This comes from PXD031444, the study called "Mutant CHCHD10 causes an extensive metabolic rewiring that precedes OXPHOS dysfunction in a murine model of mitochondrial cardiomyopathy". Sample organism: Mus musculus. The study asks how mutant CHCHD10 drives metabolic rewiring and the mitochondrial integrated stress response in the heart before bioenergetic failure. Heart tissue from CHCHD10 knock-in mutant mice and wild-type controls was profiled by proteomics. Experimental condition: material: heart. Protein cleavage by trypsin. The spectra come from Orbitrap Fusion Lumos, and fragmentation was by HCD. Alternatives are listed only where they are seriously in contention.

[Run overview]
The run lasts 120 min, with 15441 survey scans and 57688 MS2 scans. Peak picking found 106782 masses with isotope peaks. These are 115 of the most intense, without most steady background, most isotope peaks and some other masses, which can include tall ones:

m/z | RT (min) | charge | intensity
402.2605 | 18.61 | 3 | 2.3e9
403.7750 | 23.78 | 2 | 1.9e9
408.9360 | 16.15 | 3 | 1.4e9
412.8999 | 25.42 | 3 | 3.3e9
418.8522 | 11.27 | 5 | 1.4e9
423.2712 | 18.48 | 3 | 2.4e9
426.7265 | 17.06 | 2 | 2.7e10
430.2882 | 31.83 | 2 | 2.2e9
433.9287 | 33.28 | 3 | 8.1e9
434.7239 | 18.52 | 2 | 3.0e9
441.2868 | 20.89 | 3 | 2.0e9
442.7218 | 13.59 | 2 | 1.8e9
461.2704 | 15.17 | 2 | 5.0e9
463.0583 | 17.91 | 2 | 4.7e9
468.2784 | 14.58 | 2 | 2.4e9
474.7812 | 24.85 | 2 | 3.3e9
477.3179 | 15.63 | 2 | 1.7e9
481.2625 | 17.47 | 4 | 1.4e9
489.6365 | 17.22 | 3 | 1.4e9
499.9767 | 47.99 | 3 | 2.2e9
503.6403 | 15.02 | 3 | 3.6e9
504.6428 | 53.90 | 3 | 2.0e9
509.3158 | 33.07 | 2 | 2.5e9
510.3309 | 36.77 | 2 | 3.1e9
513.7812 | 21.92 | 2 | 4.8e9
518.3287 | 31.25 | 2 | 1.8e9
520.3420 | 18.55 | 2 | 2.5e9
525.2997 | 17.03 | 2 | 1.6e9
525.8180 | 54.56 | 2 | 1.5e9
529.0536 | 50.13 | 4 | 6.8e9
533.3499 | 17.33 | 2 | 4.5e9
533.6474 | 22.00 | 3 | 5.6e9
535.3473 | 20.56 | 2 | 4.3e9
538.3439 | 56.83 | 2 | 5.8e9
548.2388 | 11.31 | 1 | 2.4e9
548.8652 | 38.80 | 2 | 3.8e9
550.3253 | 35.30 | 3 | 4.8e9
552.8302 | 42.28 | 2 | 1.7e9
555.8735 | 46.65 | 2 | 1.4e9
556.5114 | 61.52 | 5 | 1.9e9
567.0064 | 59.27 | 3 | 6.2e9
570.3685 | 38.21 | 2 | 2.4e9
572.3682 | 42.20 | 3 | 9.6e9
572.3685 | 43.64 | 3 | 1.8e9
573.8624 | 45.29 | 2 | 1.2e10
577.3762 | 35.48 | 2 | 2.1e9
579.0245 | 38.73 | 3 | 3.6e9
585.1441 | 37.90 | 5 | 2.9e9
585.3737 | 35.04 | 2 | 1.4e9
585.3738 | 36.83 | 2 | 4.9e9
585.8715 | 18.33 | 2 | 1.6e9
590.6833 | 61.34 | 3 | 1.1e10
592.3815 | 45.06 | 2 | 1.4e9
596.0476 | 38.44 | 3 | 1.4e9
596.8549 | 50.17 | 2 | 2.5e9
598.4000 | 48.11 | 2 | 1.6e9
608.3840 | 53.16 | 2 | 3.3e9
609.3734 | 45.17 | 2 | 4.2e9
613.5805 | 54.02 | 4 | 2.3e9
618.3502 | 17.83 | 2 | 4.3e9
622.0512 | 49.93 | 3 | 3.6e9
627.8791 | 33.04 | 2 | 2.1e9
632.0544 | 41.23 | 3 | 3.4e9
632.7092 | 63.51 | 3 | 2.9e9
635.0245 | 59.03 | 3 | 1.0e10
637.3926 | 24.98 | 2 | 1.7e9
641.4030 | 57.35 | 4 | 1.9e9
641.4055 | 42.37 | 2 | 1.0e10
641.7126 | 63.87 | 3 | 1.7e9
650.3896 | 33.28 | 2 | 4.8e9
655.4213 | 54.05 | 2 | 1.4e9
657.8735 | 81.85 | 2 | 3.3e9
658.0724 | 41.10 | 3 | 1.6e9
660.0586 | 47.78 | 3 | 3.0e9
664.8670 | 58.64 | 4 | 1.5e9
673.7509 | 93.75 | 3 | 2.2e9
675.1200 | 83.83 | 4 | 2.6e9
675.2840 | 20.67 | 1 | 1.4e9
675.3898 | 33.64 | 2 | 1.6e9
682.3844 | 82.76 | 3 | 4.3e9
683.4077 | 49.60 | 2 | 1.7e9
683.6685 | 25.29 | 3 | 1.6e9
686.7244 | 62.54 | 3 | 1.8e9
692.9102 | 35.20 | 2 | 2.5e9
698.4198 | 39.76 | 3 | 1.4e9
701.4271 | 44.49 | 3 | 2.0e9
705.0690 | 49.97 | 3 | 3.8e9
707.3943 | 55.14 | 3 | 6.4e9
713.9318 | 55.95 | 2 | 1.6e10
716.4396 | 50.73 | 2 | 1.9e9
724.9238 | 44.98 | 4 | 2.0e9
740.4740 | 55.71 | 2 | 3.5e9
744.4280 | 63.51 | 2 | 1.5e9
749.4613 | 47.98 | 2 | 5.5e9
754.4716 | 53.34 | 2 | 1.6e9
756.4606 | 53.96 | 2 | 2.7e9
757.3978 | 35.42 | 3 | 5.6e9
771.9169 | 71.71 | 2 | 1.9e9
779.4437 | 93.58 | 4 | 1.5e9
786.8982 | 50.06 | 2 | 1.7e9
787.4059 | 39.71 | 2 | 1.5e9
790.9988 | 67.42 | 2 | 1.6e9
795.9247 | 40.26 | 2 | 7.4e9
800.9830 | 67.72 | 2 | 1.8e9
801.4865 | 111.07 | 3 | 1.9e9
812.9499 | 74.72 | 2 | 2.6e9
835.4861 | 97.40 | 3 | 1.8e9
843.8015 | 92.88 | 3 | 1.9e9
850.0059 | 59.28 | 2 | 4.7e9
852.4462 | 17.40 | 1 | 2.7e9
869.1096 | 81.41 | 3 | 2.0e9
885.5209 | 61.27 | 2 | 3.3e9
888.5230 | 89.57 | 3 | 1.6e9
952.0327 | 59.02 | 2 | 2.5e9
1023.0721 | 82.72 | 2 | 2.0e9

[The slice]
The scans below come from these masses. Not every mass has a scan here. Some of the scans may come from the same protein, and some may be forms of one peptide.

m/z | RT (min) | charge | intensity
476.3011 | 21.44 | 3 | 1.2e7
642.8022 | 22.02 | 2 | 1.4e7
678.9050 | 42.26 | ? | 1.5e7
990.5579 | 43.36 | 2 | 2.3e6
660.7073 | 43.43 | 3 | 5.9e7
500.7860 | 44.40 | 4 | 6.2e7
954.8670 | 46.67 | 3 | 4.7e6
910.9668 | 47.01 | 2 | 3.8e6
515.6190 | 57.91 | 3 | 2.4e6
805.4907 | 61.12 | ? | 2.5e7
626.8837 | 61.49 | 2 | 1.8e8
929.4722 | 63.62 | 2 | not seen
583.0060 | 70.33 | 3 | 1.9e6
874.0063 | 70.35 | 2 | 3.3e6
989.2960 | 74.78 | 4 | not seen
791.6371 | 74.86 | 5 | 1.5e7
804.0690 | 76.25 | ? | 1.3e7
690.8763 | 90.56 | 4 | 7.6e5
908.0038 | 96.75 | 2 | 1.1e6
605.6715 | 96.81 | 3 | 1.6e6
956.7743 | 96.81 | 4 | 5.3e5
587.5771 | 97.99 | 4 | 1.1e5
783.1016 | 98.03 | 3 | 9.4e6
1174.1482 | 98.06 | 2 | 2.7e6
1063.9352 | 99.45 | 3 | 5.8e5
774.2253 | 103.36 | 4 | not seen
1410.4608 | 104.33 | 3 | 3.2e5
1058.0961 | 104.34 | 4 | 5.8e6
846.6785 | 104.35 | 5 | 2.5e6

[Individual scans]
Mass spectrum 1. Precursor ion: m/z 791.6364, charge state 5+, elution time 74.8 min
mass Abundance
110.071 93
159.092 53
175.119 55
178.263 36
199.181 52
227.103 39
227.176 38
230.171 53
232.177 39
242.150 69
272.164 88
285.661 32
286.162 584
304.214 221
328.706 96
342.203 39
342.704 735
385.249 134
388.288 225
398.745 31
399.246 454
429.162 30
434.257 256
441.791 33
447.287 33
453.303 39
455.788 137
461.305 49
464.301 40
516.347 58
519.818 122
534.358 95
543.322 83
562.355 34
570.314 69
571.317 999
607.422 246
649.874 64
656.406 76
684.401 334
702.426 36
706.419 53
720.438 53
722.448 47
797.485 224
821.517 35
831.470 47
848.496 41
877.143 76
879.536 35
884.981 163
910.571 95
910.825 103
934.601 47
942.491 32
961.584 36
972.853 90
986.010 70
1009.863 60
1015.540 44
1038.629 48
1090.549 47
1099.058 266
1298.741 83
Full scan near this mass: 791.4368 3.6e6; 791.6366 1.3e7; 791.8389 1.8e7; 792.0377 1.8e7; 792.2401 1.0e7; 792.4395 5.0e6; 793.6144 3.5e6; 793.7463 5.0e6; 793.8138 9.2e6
Putative peptide: (tmtpro)-EHIIIQWTK(tmtpro)PESDGGNEISNYLVDK(tmtpro)R
Reliability: firm
Competing matches: n/a
From: Titin (Ttn, A2ASS6)
Peak labels: b2 571.317, b3++ 342.704, b2++ 286.162, b4++ 399.246, b3 684.401, y17++ 1099.058, b1 434.257, y2 607.422, b4 797.485, y2++ 304.214, y13++ 884.981, b5++ 455.788, b6++ 519.818, y19+++ 910.825, int(TK(tmtpro)) 534.358, b5 910.571, imm(H) 110.071, y20+++ 972.853, a2 543.322, y8 1298.741, a3 656.406, y18+++ 877.143, y15++ 986.010, int(IQ) 242.150, y8++ 649.874, int(TK(tmtpro)-H2O) 516.347, y1 175.119, imm(W) 159.092, int(WTK(tmtpro)) 720.438, y9++ 706.419, int(II-CO) 199.181, b6 1038.629, y17-NH3++ 1090.549, y3 722.448, y5 934.601, y21+++ 1015.540, int(QWTK(tmtpro)) 848.496, int(PE) 227.103, int(II) 227.176, int(WTK(tmtpro)-H2O) 702.426, y4 821.517, b9++ 879.536, y14++ 942.491, int(PESD) 429.162

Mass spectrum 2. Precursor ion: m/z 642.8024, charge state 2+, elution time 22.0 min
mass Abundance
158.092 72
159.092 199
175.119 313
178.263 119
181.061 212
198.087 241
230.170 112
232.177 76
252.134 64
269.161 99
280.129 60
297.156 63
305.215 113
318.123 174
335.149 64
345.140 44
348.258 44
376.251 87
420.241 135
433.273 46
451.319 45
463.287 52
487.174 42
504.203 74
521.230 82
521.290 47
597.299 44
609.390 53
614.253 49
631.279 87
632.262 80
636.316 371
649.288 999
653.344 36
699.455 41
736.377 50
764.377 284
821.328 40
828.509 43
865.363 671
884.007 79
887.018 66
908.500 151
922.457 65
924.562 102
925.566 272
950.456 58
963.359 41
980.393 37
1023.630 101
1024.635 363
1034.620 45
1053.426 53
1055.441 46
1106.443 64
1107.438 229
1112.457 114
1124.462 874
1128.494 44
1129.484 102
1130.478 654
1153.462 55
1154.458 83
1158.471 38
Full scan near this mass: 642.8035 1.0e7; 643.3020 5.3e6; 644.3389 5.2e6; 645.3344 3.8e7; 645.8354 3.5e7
Putative peptide: (tmtpro)-DTDQWC(cam)R
Reliability: firm
Competing matches: n/a
From: Titin (Ttn, A2ASS6)
Peak labels: y4 649.288, y6 865.363, b3 636.316, y1 175.119, b4 764.377, imm(W) 159.092, y2-NH3 318.123, b1 420.241, tag ion 305.215, y4-H2O 631.279, y3 521.230, y4-NH3 632.262, y3-NH3 504.203, y1-NH3 158.092, a5 922.457, y2 335.149, b5 950.456, a4 736.377, b2 521.290, int(TDQ) 345.140

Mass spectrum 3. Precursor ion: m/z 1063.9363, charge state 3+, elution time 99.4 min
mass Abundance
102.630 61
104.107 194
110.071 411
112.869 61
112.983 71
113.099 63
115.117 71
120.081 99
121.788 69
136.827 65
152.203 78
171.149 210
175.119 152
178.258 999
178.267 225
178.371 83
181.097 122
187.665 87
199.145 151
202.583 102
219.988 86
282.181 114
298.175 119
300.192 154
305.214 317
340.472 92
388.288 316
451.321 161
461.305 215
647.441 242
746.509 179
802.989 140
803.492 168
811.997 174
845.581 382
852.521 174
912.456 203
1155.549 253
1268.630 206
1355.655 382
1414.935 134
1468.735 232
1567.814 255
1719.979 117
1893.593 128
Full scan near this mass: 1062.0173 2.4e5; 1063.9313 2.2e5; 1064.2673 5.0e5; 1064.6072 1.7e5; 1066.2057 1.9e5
Putative peptide: VVTLK(tmtpro)PTVLEHTVISLNEGEQYLFR
Reliability: good
Competing matches: n/a
From: Titin (Ttn, A2ASS6)
Peak labels: imm(H) 110.071, b5 845.581, y11 1355.655, tag ion 305.214, y13 1567.814, y9 1155.549, int(TLK(tmtpro)) 647.441, y12 1468.735, a2 171.149, y10 1268.630, y7 912.456, int(VTLK(tmtpro)) 746.509, b13-H2O++ 852.521, b12++ 811.997, b12-NH3++ 803.492, b3 300.192, y1 175.119, b2 199.145, b12-H2O++ 802.989, int(PTV) 298.175, b3-H2O 282.181, imm(F) 120.081

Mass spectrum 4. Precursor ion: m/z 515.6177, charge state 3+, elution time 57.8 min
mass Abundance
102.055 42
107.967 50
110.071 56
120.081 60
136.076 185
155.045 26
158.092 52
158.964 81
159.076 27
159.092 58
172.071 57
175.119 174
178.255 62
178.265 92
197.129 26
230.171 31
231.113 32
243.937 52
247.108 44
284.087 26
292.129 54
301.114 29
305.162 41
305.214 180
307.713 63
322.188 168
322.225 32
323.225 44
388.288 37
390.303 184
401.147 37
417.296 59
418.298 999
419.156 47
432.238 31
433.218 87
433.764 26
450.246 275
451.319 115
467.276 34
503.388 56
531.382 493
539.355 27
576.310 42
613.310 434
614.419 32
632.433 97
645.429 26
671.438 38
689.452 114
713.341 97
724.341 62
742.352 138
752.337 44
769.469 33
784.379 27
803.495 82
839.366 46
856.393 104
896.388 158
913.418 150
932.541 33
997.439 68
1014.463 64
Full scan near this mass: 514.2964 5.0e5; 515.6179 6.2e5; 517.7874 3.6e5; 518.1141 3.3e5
Putative peptide: (tmtpro)-LITGNEYQFR
Reliability: firm
Competing matches: n/a
From: Titin (Ttn, A2ASS6)
Peak labels: b1 418.298, b2 531.382, y4 613.310, y3 450.246, imm(Y) 136.076, a1 390.303, tag ion 305.214, y1 175.119, y2 322.188, y7-NH3 896.388, y7 913.418, y5 742.352, b4 689.452, y6 856.393, b3 632.433, y3-NH3 433.218, b5 803.495, y8-NH3 997.439, y8 1014.463, y5-H2O 724.341, imm(F) 120.081, int(GN) 172.071, a2 503.388, int(YQ) 292.129, y1-NH3 158.092, y6-NH3 839.366, imm(E) 102.055, y2-NH3 305.162, b4-H2O 671.438, b6 932.541, b3-H2O 614.419, y3-H2O 432.238, int(GNE) 301.114, int(TG) 159.076

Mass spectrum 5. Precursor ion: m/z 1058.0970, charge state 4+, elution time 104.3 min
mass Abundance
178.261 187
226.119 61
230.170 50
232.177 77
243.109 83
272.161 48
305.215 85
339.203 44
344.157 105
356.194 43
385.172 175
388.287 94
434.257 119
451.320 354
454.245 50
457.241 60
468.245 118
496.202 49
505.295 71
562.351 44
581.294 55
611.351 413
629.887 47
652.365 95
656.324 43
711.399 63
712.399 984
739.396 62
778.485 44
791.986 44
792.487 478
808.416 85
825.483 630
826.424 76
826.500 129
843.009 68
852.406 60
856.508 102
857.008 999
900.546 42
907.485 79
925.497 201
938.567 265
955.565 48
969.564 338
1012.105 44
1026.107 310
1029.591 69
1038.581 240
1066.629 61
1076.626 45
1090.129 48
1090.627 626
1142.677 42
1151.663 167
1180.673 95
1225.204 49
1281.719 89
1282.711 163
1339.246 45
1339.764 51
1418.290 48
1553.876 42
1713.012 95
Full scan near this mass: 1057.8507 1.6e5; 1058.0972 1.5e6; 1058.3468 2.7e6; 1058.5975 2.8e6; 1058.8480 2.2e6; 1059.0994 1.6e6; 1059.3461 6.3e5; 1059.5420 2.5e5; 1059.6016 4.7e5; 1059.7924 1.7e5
Putative peptide: (tmtpro)-EAFSSVIIK(tmtpro)EPQIEPTADLTGITNQLITC(cam)K(tmtpro)
Reliability: firm
Competing matches: n/a
From: Titin (Ttn, A2ASS6)
Peak labels: b10++ 857.008, y3 712.399, y4 825.483, b14++ 1090.627, b9++ 792.487, y2 611.351, y1 451.320, b12++ 969.564, b13++ 1026.107, y5 938.567, b7 1038.581, b6 925.497, int(PTAD) 385.172, b8 1151.663, b18++ 1282.711, b1 434.257, int(EPQI) 468.245, int(TNQ) 344.157, b3 652.365, y7 1180.673, b10 1713.012, y8 1281.719, tag ion 305.215, b5-H2O 808.416, int(NQ) 243.109, b6-H2O 907.485, b5 826.424, b2 505.295, a4 711.399, b4 739.396, y6 1066.629, int(PQ) 226.119, int(ITNQ) 457.241, b17++ 1225.204, int(LTG) 272.161, b21++ 1418.290, b19++ 1339.246, int(K(tmtpro)E) 562.351, int(PQI) 339.203, int(NQL) 356.194

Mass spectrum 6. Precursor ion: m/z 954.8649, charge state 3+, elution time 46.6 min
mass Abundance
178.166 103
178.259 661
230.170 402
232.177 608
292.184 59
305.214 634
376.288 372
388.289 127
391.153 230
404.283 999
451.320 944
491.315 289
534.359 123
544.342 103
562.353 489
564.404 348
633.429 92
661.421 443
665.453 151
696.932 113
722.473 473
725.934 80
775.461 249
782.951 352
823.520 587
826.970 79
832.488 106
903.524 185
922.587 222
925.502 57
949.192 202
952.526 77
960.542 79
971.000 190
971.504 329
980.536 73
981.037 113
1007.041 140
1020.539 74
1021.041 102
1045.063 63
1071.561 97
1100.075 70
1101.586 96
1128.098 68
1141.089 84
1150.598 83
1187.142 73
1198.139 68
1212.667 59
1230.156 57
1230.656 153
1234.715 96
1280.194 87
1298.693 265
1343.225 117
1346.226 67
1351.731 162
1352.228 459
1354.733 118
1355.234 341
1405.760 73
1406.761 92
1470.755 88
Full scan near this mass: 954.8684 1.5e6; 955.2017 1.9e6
Putative peptide: (tmtpro)-VSAVNGAGK(tmtpro)GDSC(cam)EVTGTIK(tmtpro)
Reliability: firm
Competing matches: n/a
From: Titin (Ttn, A2ASS6)
Peak labels: b1 404.283, y1 451.320, tag ion 305.214, y5 823.520, b3 562.353, y4 722.473, b4 661.421, a1 376.288, b11++ 782.951, y2 564.404, b14++ iso1 971.504, b2 491.315, y9 1298.693, b5 775.461, y6 922.587, p-NH3+++ 949.192, b14++ 971.000, b7 903.524, y19++ iso1 1230.656, y3 665.453, y14-H2O++ 1007.041, a3 534.359, b9++ 696.932, y13++ iso1 981.037, b6 832.488, b3-H2O 544.342, b15++ iso1 1021.041, y16++ 1101.586, a4 633.429, y11 1470.755, b18-H2O++ 1141.089, b8 960.542, b15++ 1020.539, y13++ 980.536, y19++ 1230.156

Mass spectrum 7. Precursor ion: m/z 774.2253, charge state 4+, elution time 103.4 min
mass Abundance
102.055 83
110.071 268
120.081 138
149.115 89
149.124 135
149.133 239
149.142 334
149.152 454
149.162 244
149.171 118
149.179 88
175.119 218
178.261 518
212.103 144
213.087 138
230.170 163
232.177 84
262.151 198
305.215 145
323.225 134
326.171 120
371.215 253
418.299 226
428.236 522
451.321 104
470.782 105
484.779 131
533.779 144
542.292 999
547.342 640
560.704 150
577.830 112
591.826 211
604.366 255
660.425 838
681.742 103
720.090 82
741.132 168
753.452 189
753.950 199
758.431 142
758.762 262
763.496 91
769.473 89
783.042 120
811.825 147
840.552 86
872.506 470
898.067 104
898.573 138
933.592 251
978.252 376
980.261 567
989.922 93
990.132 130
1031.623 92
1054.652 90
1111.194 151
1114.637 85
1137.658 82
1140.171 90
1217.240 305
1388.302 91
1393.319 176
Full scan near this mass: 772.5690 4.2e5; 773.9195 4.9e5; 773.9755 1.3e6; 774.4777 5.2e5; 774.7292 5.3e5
Putative peptide: (tmtpro)-LEIPDLELADDLK(tmtpro)K(tmtpro)TVIVR isolated at M+1
Reliability: firm
Competing matches: n/a
From: Titin (Ttn, A2ASS6)
Peak labels: b3 660.425, b2 547.342, b5 872.506, y16++ 1217.240, y11++ 933.592, b1 418.299, y1 175.119, y14+++ 741.132, y14++ 1111.194, y9+++ 560.704, y16+++ 811.825, tag ion 305.215, y10++ iso1 898.573, y12++ 990.132, int(IPD) 326.171, y8++ 783.042, y10++ 898.067, y13++ 1054.652, p-H2O++++ 769.473, y9++ 840.552, b7 1114.637, imm(E) 102.055

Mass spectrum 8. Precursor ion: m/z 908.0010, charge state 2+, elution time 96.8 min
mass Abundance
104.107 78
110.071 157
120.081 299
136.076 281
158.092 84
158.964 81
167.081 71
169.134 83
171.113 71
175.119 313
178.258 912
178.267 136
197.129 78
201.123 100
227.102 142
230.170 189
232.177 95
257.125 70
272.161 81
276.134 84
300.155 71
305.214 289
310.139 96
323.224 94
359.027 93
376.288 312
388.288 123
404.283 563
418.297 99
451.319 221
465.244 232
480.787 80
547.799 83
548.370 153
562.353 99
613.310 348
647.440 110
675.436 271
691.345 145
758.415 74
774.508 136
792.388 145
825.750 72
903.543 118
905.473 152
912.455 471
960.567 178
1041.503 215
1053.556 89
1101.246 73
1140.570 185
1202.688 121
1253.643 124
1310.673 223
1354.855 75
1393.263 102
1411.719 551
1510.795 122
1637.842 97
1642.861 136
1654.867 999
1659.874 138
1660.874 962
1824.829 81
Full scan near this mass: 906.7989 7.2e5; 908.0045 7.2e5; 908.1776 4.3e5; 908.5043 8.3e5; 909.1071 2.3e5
Putative peptide: (tmtpro)-VTGLVEGLEYQFR
Reliability: firm
Competing matches: n/a
From: Titin (Ttn, A2ASS6)
Peak labels: b1 404.283, y12 1411.719, y7 912.455, y4 613.310, y1 175.119, a1 376.288, imm(F) 120.081, tag ion 305.214, imm(Y) 136.076, b4 675.436, y11 1310.673, y8 1041.503, y9 1140.570, b7 960.567, b5 774.508, y10 1253.643, b9 1202.688, b6 903.543, a4 647.440, b3 562.353, y1-NH3 158.092, int(TGL) 272.161, int(EGL) 300.155

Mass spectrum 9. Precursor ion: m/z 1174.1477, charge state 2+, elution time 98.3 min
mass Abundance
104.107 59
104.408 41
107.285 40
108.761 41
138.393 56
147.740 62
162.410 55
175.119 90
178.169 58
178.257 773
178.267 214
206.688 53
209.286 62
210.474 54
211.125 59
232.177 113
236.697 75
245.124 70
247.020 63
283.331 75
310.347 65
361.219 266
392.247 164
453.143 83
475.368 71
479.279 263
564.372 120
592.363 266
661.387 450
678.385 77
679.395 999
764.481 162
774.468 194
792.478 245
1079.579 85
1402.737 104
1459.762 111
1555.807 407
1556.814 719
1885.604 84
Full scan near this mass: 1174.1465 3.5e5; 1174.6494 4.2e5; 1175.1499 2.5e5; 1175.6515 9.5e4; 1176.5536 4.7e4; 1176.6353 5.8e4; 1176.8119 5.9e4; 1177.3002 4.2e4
Putative peptide: (tmtpro)-SSISIPGPPETLQIFDVSR
Reliability: good
Competing matches: n/a
From: Titin (Ttn, A2ASS6)
Peak labels: b4 679.395, y14 iso1 1556.814, b4-H2O 661.387, y14 1555.807, y3 361.219, b3 592.363, b2 479.279, b5 792.478, b5-H2O 774.468, b1 392.247, a5 764.481, a3 564.372, y1 175.119, y2-NH3 245.124

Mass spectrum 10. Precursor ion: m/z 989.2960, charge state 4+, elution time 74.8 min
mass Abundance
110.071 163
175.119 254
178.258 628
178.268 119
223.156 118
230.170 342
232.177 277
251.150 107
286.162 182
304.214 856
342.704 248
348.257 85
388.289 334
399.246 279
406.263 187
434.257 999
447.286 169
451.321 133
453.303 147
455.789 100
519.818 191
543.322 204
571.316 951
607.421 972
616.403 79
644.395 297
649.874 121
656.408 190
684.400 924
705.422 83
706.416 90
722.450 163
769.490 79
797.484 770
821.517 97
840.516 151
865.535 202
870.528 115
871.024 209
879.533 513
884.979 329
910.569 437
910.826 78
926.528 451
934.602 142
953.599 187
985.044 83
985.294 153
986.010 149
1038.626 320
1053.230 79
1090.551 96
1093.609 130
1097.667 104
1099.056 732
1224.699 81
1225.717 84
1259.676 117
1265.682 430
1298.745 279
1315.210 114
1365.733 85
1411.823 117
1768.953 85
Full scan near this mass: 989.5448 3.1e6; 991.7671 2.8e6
The same neutral mass as scan 1, in a different charge state and at about the same time. Recurring here: that scan's y5, y8, y8++, y9++, y13++, y15++, y17++ and y19+++.
Putative peptide: (tmtpro)-EHIIIQWTK(tmtpro)PESDGGNEISNYLVDK(tmtpro)R
Reliability: firm
Competing matches: n/a
From: Titin (Ttn, A2ASS6)
Peak labels: b1 434.257, y2 607.421, b2 571.316, b3 684.400, y2++ 304.214, b4 797.484, y17++ 1099.056, b9++ 879.533, b5 910.569, y13++ 884.979, b6 1038.626, b4++ 399.246, y8 1298.745, y1 175.119, b3++ 342.704, b9-NH3++ 871.024, a2 543.322, b6++ 519.818, a3 656.408, a1 406.263, b2++ 286.162, y3 722.450, imm(H) 110.071, p-NH3++++ iso1 985.294, y15++ 986.010, y5 934.602, b13++ 1093.609, y8++ 649.874, int(HI-CO) 223.156, y9 1411.823, b9-H2O++ 870.528, y18++ 1315.210, int(HI) 251.150, y6 1097.667, b5++ 455.789, y4 821.517, y17-NH3++ 1090.551, y9++ 706.416, y19++ 1365.733, y13 1768.953, p-NH3++++ 985.044, y3-NH3 705.422, b7 1224.699, a4 769.490, y22+++ 1053.230, y19+++ 910.826

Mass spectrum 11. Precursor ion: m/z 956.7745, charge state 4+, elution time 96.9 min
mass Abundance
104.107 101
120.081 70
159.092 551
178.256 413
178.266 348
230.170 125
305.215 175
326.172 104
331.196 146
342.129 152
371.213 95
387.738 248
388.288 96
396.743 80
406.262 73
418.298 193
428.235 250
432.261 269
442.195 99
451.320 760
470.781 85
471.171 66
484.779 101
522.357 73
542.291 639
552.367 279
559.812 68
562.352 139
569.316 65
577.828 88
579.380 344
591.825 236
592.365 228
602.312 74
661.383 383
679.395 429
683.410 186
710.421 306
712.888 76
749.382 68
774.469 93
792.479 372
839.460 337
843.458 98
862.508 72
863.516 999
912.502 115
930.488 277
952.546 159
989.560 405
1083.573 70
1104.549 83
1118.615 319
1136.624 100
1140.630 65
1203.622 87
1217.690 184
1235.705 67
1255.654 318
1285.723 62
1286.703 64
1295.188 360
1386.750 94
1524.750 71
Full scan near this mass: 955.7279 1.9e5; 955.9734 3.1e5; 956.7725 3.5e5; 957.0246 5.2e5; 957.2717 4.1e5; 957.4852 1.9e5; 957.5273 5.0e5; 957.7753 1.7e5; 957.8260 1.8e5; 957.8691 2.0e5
Putative peptide: (tmtpro)-TSVSLAWSVPEDEGGSK(tmtpro)VTGYLIEMQK(tmtpro)
Reliability: firm
Competing matches: n/a
From: Titin (Ttn, A2ASS6)
Peak labels: b6 863.516, y1 451.320, imm(W) 159.092, b4 679.395, b4-H2O 661.383, b5 792.479, y18++ 1295.188, y2 579.380, y4 839.460, b8-H2O 1118.615, y3 710.421, b3 592.365, b9-H2O 1217.690, tag ion 305.215, y5 952.546, int(PED) 342.129, y2-NH3 562.352, int(VPE) 326.172, b8 1136.624, y9 1386.750, b5-H2O 774.469, b1 406.262, b9 1235.705, int(PEDE) 471.171, y8 1285.723
Probable second peptide in the scan: (tmtpro)-IFDYSPLDPTQDFNTQMTK(tmtpro) [z=3] - y2 552.367, y3 683.410, b4 843.458, b5 930.488, b7 1140.630, b8 1255.654

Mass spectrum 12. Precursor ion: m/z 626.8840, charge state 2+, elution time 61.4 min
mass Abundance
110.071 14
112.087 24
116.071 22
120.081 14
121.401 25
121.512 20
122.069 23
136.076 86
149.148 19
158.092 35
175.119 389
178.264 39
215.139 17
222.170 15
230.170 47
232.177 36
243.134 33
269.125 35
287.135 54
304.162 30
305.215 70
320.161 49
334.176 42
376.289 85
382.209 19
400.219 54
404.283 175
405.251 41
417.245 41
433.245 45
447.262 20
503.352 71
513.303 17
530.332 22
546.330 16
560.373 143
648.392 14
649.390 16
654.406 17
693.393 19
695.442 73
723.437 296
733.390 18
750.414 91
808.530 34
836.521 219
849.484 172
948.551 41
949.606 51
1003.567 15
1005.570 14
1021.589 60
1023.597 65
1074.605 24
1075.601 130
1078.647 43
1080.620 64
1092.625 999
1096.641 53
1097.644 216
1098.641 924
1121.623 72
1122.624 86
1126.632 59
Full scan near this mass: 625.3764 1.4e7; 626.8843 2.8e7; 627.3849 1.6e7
Putative peptide: (tmtpro)-VVGYIIER
Reliability: firm
Competing matches: n/a
From: Titin (Ttn, A2ASS6)
Peak labels: y1 175.119, b4 723.437, b5 836.521, b1 404.283, y7 849.484, b3 560.373, y6 750.414, imm(Y) 136.076, a1 376.289, a4 695.442, b2 503.352, tag ion 305.215, y3-NH3 400.219, y2-NH3 287.135, b6 949.606, int(VGY) 320.161, int(VGYI) 433.245, b7 1078.647, int(GYI) 334.176, y3 417.245, y1-NH3 158.092, a5 808.530, y2 304.162, imm(R-NH3) 112.087, y4 530.332, int(GYII) 447.262, y5 693.393, y6-NH3 733.390, y4-NH3 513.303

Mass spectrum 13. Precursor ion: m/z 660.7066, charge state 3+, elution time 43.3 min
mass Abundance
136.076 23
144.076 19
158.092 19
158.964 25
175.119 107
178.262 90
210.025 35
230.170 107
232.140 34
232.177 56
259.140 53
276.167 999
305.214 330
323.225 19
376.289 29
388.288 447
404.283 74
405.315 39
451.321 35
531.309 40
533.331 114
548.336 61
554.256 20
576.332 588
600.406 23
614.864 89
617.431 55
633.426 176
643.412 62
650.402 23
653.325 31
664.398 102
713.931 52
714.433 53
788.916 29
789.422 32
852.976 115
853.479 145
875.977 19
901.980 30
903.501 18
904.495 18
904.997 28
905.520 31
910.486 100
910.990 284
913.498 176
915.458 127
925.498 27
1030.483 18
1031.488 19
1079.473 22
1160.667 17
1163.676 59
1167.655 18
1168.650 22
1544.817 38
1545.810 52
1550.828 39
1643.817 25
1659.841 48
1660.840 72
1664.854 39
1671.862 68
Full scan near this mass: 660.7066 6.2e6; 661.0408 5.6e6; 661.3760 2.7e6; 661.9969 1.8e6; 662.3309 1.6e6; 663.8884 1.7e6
Putative peptide: (tmtpro)-VNK(tmtpro)DYVVYDTR
Reliability: firm
Competing matches: n/a
From: Titin (Ttn, A2ASS6)
Peak labels: y2 276.167, tag ion 305.214, b9++ iso1 853.479, y7 915.458, b9++ 852.976, b4++ 533.331, y1 175.119, b6++ 664.398, b5++ 614.864, b1 404.283, b7++ iso1 714.433, y2-NH3 259.140, b7++ 713.931, y10++ iso1 789.422, y5 653.325, a1 376.289, y10++ 788.916, imm(Y) 136.076, y4 554.256, y1-NH3 158.092, y8 iso1 1031.488, y8 1030.483, b10++ 903.501

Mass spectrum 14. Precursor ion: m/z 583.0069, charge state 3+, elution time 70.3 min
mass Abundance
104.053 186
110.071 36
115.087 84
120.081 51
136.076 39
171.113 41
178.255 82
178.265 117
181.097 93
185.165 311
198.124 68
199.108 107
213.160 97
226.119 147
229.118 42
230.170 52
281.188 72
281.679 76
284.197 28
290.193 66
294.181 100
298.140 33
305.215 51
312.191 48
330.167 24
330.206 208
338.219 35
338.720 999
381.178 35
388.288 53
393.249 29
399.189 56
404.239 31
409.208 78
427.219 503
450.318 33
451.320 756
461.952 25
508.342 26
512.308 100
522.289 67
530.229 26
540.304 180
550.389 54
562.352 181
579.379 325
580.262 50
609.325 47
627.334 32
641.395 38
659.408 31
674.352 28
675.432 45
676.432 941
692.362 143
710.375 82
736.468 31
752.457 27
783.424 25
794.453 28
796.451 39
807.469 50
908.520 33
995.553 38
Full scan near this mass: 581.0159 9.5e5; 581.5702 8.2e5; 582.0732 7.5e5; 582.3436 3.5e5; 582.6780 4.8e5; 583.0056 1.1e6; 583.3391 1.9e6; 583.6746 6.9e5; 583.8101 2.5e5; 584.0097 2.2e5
Putative peptide: VLPTIDLSTMPQK(tmtpro)
Reliability: firm
Competing matches: n/a
From: Titin (Ttn, A2ASS6)
Peak labels: y3++ 338.720, y3 676.432, y1 451.320, int(PTID) 427.219, y2 579.379, a2 185.165, y3-NH3++ 330.206, imm(M) 104.053, y2-NH3 562.352, int(PTIDL) 540.304, int(PQ) 226.119, int(PT) 199.108, int(LPT-H2O) 294.181, b2 213.160, int(PT-H2O) 181.097, y2-NH3++ 281.679, int(PQ-CO) 198.124, y2++ 290.193, tag ion 305.215, y4 807.469, int(LPT) 312.191, int(ID) 229.118, int(PT-CO) 171.113, y6 995.553, y5 908.520, int(PTIDLS) 627.334, y4++ 404.239, y3-NH3 659.408, b4-H2O 393.249, b7 752.457, int(TID) 330.167

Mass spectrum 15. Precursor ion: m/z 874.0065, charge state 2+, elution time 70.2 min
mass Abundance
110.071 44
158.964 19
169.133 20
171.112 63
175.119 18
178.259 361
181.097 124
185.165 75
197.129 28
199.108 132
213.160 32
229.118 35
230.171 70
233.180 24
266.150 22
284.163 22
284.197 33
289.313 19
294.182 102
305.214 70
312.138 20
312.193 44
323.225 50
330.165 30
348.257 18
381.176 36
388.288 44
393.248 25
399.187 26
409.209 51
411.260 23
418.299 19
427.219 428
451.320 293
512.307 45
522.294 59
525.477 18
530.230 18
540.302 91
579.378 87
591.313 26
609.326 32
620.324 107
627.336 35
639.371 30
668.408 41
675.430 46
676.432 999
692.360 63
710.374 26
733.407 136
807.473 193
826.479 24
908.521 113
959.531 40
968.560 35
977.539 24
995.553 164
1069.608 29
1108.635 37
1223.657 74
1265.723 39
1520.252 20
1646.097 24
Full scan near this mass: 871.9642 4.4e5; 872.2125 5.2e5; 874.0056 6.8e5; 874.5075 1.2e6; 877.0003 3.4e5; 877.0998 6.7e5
The same neutral mass as scan 14, at another charge and at about the same time. Recurring here: that scan's b2, y1, y2, y3, y4, y5 and y6.
Putative peptide: VLPTIDLSTMPQK(tmtpro)
Reliability: firm
Competing matches: n/a
From: Titin (Ttn, A2ASS6)
Peak labels: y3 676.432, int(PTID) 427.219, y1 451.320, y4 807.473, y6 995.553, int(PT) 199.108, int(PT-H2O) 181.097, y5 908.521, int(LPT-H2O) 294.182, int(PTIDL) 540.302, y2 579.378, a2 185.165, y8 1223.657, tag ion 305.214, int(PT-CO) 171.112, int(LPT) 312.193, y7 1108.635, int(ID) 229.118, int(PTIDLS) 627.336, b2 213.160, b6 639.371, int(TID) 330.165, b4-H2O 393.248, y6-H2O 977.539, b4 411.260

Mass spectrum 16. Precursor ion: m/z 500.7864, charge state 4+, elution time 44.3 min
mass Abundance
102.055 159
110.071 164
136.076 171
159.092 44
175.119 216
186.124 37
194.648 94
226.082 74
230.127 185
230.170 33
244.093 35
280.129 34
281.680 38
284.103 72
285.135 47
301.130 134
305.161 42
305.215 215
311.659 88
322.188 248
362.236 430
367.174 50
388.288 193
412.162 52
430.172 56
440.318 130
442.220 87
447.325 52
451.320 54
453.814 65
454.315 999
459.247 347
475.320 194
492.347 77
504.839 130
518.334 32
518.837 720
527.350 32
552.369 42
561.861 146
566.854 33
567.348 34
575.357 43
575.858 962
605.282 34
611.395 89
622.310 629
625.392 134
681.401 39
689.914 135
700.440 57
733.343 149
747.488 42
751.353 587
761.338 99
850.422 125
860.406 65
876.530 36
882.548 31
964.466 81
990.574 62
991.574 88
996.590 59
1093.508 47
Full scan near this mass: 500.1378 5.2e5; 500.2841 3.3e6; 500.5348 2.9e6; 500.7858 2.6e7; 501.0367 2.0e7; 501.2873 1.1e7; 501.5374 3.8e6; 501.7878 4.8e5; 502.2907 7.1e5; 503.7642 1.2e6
Putative peptide: (tmtpro)-GLK(tmtpro)ENVEYHFR
Reliability: firm
Competing matches: n/a
From: Titin (Ttn, A2ASS6)
Peak labels: b3++ 454.315, b5++ 575.858, b4++ 518.837, y4 622.310, y5 751.353, b1 362.236, y3 459.247, y2 322.188, y1 175.119, tag ion 305.215, b2 475.320, y3++ 230.127, imm(Y) 136.076, imm(H) 110.071, imm(E) 102.055, y5-H2O 733.343, b7++ 689.914, b6++ 625.392, int(YH) 301.130, y6 850.422, y4++ 311.659, y3-NH3 442.220, y7 964.466, int(EN-H2O) 226.082, int(EYH) 430.172, a2 447.325, int(EYH-H2O) 412.162, y5-H2O++ 367.174, int(HF) 285.135, y8 1093.508, y2-NH3 305.161, b7-NH3++ 681.401, int(EN) 244.093, b5-NH3++ 567.348, y4-NH3 605.282, b5-H2O++ 566.854

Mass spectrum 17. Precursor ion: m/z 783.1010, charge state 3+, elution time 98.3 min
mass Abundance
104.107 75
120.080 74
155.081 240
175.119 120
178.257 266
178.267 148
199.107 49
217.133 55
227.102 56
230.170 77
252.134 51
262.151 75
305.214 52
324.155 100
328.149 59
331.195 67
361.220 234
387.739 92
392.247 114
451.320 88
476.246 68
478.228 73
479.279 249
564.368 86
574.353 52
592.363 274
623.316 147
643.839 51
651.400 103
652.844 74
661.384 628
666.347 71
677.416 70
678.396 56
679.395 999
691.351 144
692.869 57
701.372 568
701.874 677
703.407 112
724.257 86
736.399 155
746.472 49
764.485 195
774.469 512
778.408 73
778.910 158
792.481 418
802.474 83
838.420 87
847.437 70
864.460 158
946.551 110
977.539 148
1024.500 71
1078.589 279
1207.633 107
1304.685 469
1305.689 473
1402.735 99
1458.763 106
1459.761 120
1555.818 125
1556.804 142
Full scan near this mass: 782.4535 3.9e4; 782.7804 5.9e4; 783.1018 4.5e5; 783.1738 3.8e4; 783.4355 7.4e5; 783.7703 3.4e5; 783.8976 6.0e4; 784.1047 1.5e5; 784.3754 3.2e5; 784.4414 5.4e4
The same neutral mass as scan 9, at another charge and at about the same time. Recurring here: that scan's b1, b2, b3, b4, b5, y1, y3 and y14.
Putative peptide: (tmtpro)-SSISIPGPPETLQIFDVSR
Reliability: firm
Competing matches: n/a
From: Titin (Ttn, A2ASS6)
Peak labels: b4 679.395, y12++ iso1 701.874, b4-H2O 661.384, y12++ 701.372, b5-H2O 774.469, y11 iso1 1305.689, y11 1304.685, b5 792.481, y9 1078.589, b3 592.363, b2 479.279, int(PG) 155.081, y3 361.220, a5 764.485, y7 864.460, y6 736.399, y8 977.539, y5 623.316, y14 1555.818, y13 iso1 1459.761, y1 175.119, b1 392.247, b7 946.551, y10 1207.633, y13 1458.763, a4 651.400, int(PPE) 324.155, a3 564.368, y2 262.151, imm(F) 120.080, y11++ 652.844, y14++ 778.408, int(PGPPE) 478.228, int(PPETLQ) 666.347, y7-NH3 847.437, y4 476.246, int(PET) 328.149, int(PE) 227.102, b3-H2O 574.353, tag ion 305.214, y11-H2O++ 643.839, int(PGP) 252.134, int(PE-CO) 199.107

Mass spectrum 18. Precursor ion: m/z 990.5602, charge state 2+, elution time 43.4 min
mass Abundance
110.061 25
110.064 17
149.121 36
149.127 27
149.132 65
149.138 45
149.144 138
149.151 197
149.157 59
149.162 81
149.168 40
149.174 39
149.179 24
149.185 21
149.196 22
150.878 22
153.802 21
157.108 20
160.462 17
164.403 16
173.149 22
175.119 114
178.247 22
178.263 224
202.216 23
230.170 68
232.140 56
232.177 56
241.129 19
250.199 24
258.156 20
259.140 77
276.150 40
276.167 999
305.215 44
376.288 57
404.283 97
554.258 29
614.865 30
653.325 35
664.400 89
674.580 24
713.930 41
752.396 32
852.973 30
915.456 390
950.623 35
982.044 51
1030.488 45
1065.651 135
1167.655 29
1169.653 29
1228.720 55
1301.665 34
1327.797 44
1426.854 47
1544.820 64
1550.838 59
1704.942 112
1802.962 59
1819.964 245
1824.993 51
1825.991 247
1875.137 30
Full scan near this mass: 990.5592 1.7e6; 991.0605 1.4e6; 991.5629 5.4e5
Same neutral mass as scan 13, in a different charge state and at about the same time. The peaks in common include scan 13's b7++, b9++, y1, y2, y4, y5, y7 and y8.
Putative peptide: (tmtpro)-VNK(tmtpro)DYVVYDTR
Reliability: firm
Competing matches: n/a
From: Titin (Ttn, A2ASS6)
Peak labels: y2 276.167, y7 915.456, b4 1065.651, y1 175.119, b9 1704.942, b1 404.283, b6++ 664.400, y2-NH3 259.140, a1 376.288, b5 1228.720, p-NH3++ 982.044, b7 1426.854, y8 1030.488, tag ion 305.215, b6 1327.797, b7++ 713.930, y5 653.325, b3 950.623, y6 752.396, b5++ 614.865, b9++ 852.973, y4 554.258, y1-H2O 157.108, y2-H2O 258.156

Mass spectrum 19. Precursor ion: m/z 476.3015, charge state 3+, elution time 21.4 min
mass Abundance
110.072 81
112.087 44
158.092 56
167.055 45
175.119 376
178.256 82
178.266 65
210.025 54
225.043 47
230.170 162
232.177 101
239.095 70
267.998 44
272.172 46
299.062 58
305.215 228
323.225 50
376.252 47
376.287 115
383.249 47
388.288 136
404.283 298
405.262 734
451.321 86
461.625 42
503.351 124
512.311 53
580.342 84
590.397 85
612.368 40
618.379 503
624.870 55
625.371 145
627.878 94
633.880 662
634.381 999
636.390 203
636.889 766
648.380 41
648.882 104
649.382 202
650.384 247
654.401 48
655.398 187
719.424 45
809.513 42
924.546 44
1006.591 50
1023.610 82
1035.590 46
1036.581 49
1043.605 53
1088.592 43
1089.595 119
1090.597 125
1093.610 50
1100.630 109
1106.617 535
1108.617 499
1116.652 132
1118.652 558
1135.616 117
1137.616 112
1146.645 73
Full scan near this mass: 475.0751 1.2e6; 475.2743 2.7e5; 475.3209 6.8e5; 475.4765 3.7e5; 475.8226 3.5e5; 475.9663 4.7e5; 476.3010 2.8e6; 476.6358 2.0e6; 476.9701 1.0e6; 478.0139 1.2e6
Putative peptide: (tmtpro)-VVDTTK(tmtpro)R
Reliability: firm
Competing matches: n/a
From: Titin (Ttn, A2ASS6)
Peak labels: y4++ 405.262, b3 618.379, y1 175.119, b1 404.283, tag ion 305.215, b2 503.351, a1 376.287, y2-NH3 590.397, y6 1023.610, y1-NH3 158.092, y6++ 512.311, y6-NH3 1006.591, b4 719.424, y5 924.546, imm(R-NH3) 112.087, y4 809.513

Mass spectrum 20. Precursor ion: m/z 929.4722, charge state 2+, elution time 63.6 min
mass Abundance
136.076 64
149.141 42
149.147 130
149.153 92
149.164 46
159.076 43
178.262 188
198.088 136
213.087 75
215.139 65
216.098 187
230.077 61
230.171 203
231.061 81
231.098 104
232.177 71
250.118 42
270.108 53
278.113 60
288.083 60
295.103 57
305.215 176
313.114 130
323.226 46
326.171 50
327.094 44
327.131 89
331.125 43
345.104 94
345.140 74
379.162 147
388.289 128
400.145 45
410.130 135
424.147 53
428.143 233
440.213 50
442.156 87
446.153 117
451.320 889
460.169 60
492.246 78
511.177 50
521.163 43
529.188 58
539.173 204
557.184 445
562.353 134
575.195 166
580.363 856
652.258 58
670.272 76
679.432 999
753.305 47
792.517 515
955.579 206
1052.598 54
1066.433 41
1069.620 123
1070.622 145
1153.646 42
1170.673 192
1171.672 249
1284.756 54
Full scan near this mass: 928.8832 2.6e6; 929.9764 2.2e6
Putative peptide: DDGGTEITNYIVEK(tmtpro)
Reliability: firm
Competing matches: n/a
From: Titin (Ttn, A2ASS6)
Peak labels: y3 679.432, y1 451.320, y2 580.363, y4 792.517, b6-H2O 557.184, y7 iso1 1171.672, b5-H2O 428.143, y5 955.579, y7 1170.673, int(TN) 216.098, tag ion 305.215, b6 575.195, int(TNY) 379.162, y6 iso1 1070.622, int(TN-H2O) 198.088, y2-H2O 562.353, y6 1069.620, b5 446.153, int(TE) 231.098, b4 345.104, b2 231.061, int(ITNY) 492.246, b7-H2O 670.272, int(TE-H2O) 213.087, int(GGTE) 345.140, int(IT) 215.139, imm(Y) 136.076, int(DGG) 230.077, int(NY) 278.113, b3 288.083, y6-NH3 1052.598, b4-H2O 327.094, int(DGGT) 331.125, int(GT) 159.076, y7-NH3 1153.646, int(NY-CO) 250.118, b10 1066.433

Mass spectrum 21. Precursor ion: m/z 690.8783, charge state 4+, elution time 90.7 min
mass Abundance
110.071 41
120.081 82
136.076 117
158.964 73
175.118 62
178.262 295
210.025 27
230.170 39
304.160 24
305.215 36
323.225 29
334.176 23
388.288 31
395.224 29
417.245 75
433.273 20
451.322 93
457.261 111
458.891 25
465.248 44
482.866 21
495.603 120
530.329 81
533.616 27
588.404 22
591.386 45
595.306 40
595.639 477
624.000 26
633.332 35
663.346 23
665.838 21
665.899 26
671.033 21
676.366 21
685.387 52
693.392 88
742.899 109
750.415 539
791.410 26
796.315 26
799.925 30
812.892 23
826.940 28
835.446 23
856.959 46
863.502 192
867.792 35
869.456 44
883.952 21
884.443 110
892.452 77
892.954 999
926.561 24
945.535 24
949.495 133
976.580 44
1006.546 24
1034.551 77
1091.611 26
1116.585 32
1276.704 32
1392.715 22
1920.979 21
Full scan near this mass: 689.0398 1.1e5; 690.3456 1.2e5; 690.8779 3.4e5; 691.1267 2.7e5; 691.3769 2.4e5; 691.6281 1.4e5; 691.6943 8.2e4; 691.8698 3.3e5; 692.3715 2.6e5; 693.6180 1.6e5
Putative peptide: (tmtpro)-RVSWRPPADDGGADILGYILER
Reliability: firm
Competing matches: n/a
From: Titin (Ttn, A2ASS6)
Peak labels: b14++ 892.954, y6 750.415, b14+++ 595.639, y7 863.502, b15++ 949.495, b10+++ 495.603, imm(Y) 136.076, b9+++ 457.261, b14-NH3++ 884.443, b10++ 742.899, y5 693.392, y4 530.329, b17++ 1034.551, y3 417.245, y1 175.118, b9++ 685.387, y8 976.580, tag ion 305.215, b15+++ 633.332, y12 1276.704, b12++ 799.925, b12+++ 533.616, b12-NH3++ 791.410, y9 1091.611, y2 304.160, b13++ 835.446, int(LGY) 334.176, b16+++ 671.033, y5-NH3 676.366, b14-H2O++ 883.952

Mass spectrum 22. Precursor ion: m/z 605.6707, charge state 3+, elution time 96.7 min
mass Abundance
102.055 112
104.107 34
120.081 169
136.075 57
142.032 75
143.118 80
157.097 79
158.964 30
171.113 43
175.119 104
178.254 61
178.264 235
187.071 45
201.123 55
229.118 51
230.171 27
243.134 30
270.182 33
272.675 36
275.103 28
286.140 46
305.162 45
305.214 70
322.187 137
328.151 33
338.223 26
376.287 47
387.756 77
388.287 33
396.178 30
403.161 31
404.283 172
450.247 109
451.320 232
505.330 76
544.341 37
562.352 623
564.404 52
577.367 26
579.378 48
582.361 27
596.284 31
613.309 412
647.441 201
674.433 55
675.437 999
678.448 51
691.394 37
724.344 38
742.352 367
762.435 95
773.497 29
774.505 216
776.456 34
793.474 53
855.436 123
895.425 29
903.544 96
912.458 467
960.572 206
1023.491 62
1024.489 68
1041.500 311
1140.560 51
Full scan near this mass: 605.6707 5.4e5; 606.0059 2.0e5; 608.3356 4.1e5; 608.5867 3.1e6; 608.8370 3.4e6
Same neutral mass as scan 8, in a different charge state and at about the same time. Shared peaks include scan 8's b5, b6, b7, y1, y4, y7, y8 and y9.
Putative peptide: (tmtpro)-VTGLVEGLEYQFR
Reliability: firm
Competing matches: n/a
From: Titin (Ttn, A2ASS6)
Peak labels: b4 675.437, b3 562.352, y7 912.458, y4 613.309, y5 742.352, y8 1041.500, b5 774.505, b7 960.572, a4 647.441, b1 404.283, imm(F) 120.081, y2 322.187, y6 855.436, imm(E) 102.055, y3 450.247, y1 175.119, b6 903.544, int(GL-CO) 143.118, b2 505.330, tag ion 305.214, y8-H2O iso1 1024.489, y8-H2O 1023.491, imm(Y) 136.075, int(VE-CO) 201.123, int(VE) 229.118, y9 1140.560, a1 376.287, int(VEG) 286.140, y2-NH3 305.162, int(EG) 187.071, int(GL) 171.113, y5-H2O 724.344, b3-H2O 544.341, int(GLV) 270.182, y4-NH3 596.284, int(LE) 243.134, y7-NH3 895.425

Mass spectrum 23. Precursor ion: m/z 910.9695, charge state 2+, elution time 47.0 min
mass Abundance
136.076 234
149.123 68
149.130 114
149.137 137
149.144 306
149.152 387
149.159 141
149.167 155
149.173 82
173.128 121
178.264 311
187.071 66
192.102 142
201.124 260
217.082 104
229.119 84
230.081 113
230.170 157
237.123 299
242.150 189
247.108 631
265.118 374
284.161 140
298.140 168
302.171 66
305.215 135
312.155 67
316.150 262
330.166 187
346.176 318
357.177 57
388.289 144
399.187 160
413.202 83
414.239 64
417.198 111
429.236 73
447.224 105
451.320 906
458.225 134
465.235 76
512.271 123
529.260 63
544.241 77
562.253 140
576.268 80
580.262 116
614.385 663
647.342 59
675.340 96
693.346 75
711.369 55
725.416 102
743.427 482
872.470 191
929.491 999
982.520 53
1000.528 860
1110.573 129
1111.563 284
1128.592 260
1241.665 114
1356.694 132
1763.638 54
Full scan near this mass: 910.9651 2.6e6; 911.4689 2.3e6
Putative peptide: YTVTDLQAGEEYK(tmtpro)
Reliability: firm
Competing matches: n/a
From: Titin (Ttn, A2ASS6)
Peak labels: y5 929.491, y1 451.320, y6 1000.528, y2 614.385, b2-H2O 247.108, y3 743.427, b2 265.118, b3-H2O 346.176, a2 237.123, y7-NH3 1111.563, int(VTD) 316.150, y7 1128.592, int(TV) 201.124, imm(Y) 136.076, y4 872.470, int(LQ) 242.150, int(TDL) 330.166, int(VTD-H2O) 298.140, int(TVT-H2O) 284.161, b5-H2O 562.253, tag ion 305.215, int(TDLQ) 458.225, y9 1356.694, y7-H2O 1110.573, int(TV-CO) 173.128, b5 580.262, y8 1241.665, int(TVTD) 417.198, b4-H2O 447.224, int(TD) 217.082, y3-H2O 725.416, b6-H2O 675.340, int(DL) 229.119, b4 465.235, b6 693.346, int(VTDL) 429.236, int(TDL-H2O) 312.155, int(TVT) 302.171, int(GE) 187.071, int(DLQ) 357.177, y6-H2O 982.520

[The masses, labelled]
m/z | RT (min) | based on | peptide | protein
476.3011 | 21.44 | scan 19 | (tmtpro)-VVDTTK(tmtpro)R | Ttn
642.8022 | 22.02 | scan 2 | (tmtpro)-DTDQWC(cam)R | Ttn
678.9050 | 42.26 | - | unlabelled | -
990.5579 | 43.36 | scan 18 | (tmtpro)-VNK(tmtpro)DYVVYDTR | Ttn
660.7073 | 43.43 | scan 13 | (tmtpro)-VNK(tmtpro)DYVVYDTR | Ttn
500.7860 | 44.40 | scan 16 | (tmtpro)-GLK(tmtpro)ENVEYHFR | Ttn
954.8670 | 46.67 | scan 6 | (tmtpro)-VSAVNGAGK(tmtpro)GDSC(cam)EVTGTIK(tmtpro) | Ttn
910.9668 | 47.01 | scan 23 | YTVTDLQAGEEYK(tmtpro) | Ttn
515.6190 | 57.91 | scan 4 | (tmtpro)-LITGNEYQFR | Ttn
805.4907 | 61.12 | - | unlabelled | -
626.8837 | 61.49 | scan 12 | (tmtpro)-VVGYIIER | Ttn
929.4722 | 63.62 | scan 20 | DDGGTEITNYIVEK(tmtpro) | Ttn
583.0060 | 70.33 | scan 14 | VLPTIDLSTMPQK(tmtpro) | Ttn
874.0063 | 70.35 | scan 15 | VLPTIDLSTMPQK(tmtpro) | Ttn
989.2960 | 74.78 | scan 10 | (tmtpro)-EHIIIQWTK(tmtpro)PESDGGNEISNYLVDK(tmtpro)R | Ttn
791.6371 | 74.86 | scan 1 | (tmtpro)-EHIIIQWTK(tmtpro)PESDGGNEISNYLVDK(tmtpro)R | Ttn
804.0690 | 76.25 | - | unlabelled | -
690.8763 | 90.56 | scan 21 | (tmtpro)-RVSWRPPADDGGADILGYILER | Ttn
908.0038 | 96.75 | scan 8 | (tmtpro)-VTGLVEGLEYQFR | Ttn
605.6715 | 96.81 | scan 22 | (tmtpro)-VTGLVEGLEYQFR | Ttn
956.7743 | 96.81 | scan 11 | (tmtpro)-TSVSLAWSVPEDEGGSK(tmtpro)VTGYLIEMQK(tmtpro) | Ttn
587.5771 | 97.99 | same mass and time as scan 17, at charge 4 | (tmtpro)-SSISIPGPPETLQIFDVSR | Ttn
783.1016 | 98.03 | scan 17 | (tmtpro)-SSISIPGPPETLQIFDVSR | Ttn
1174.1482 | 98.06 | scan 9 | (tmtpro)-SSISIPGPPETLQIFDVSR | Ttn
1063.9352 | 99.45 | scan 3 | VVTLK(tmtpro)PTVLEHTVISLNEGEQYLFR | Ttn
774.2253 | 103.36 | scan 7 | (tmtpro)-LEIPDLELADDLK(tmtpro)K(tmtpro)TVIVR isolated at M+1 | Ttn
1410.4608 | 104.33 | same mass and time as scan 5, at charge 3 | (tmtpro)-EAFSSVIIK(tmtpro)EPQIEPTADLTGITNQLITC(cam)K(tmtpro) | Ttn
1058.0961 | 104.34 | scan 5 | (tmtpro)-EAFSSVIIK(tmtpro)EPQIEPTADLTGITNQLITC(cam)K(tmtpro) | Ttn
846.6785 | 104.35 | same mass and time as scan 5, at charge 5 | (tmtpro)-EAFSSVIIK(tmtpro)EPQIEPTADLTGITNQLITC(cam)K(tmtpro) | Ttn

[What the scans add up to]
- Scans 1, 2, 3, 4, 5, 6, 7, 8, 9, 10, 11, 12, 13, 14, 15, 16, 17, 18, 19, 20, 21, 22 and 23: 18 peptides of Titin (Ttn, A2ASS6). These scans cover residues 29905-29914, 30102-30114, 30117-30136, 30420-30449, 30556-30569, 30691-30703, 30759-30766, 31043-31068, 31078-31088, 31139-31145, 31173-31179, 31230-31248, 31473-31497, 31523-31535, 31716-31734, 31836-31862, 32035-32056 and 32080-32090 of its 35213 residues.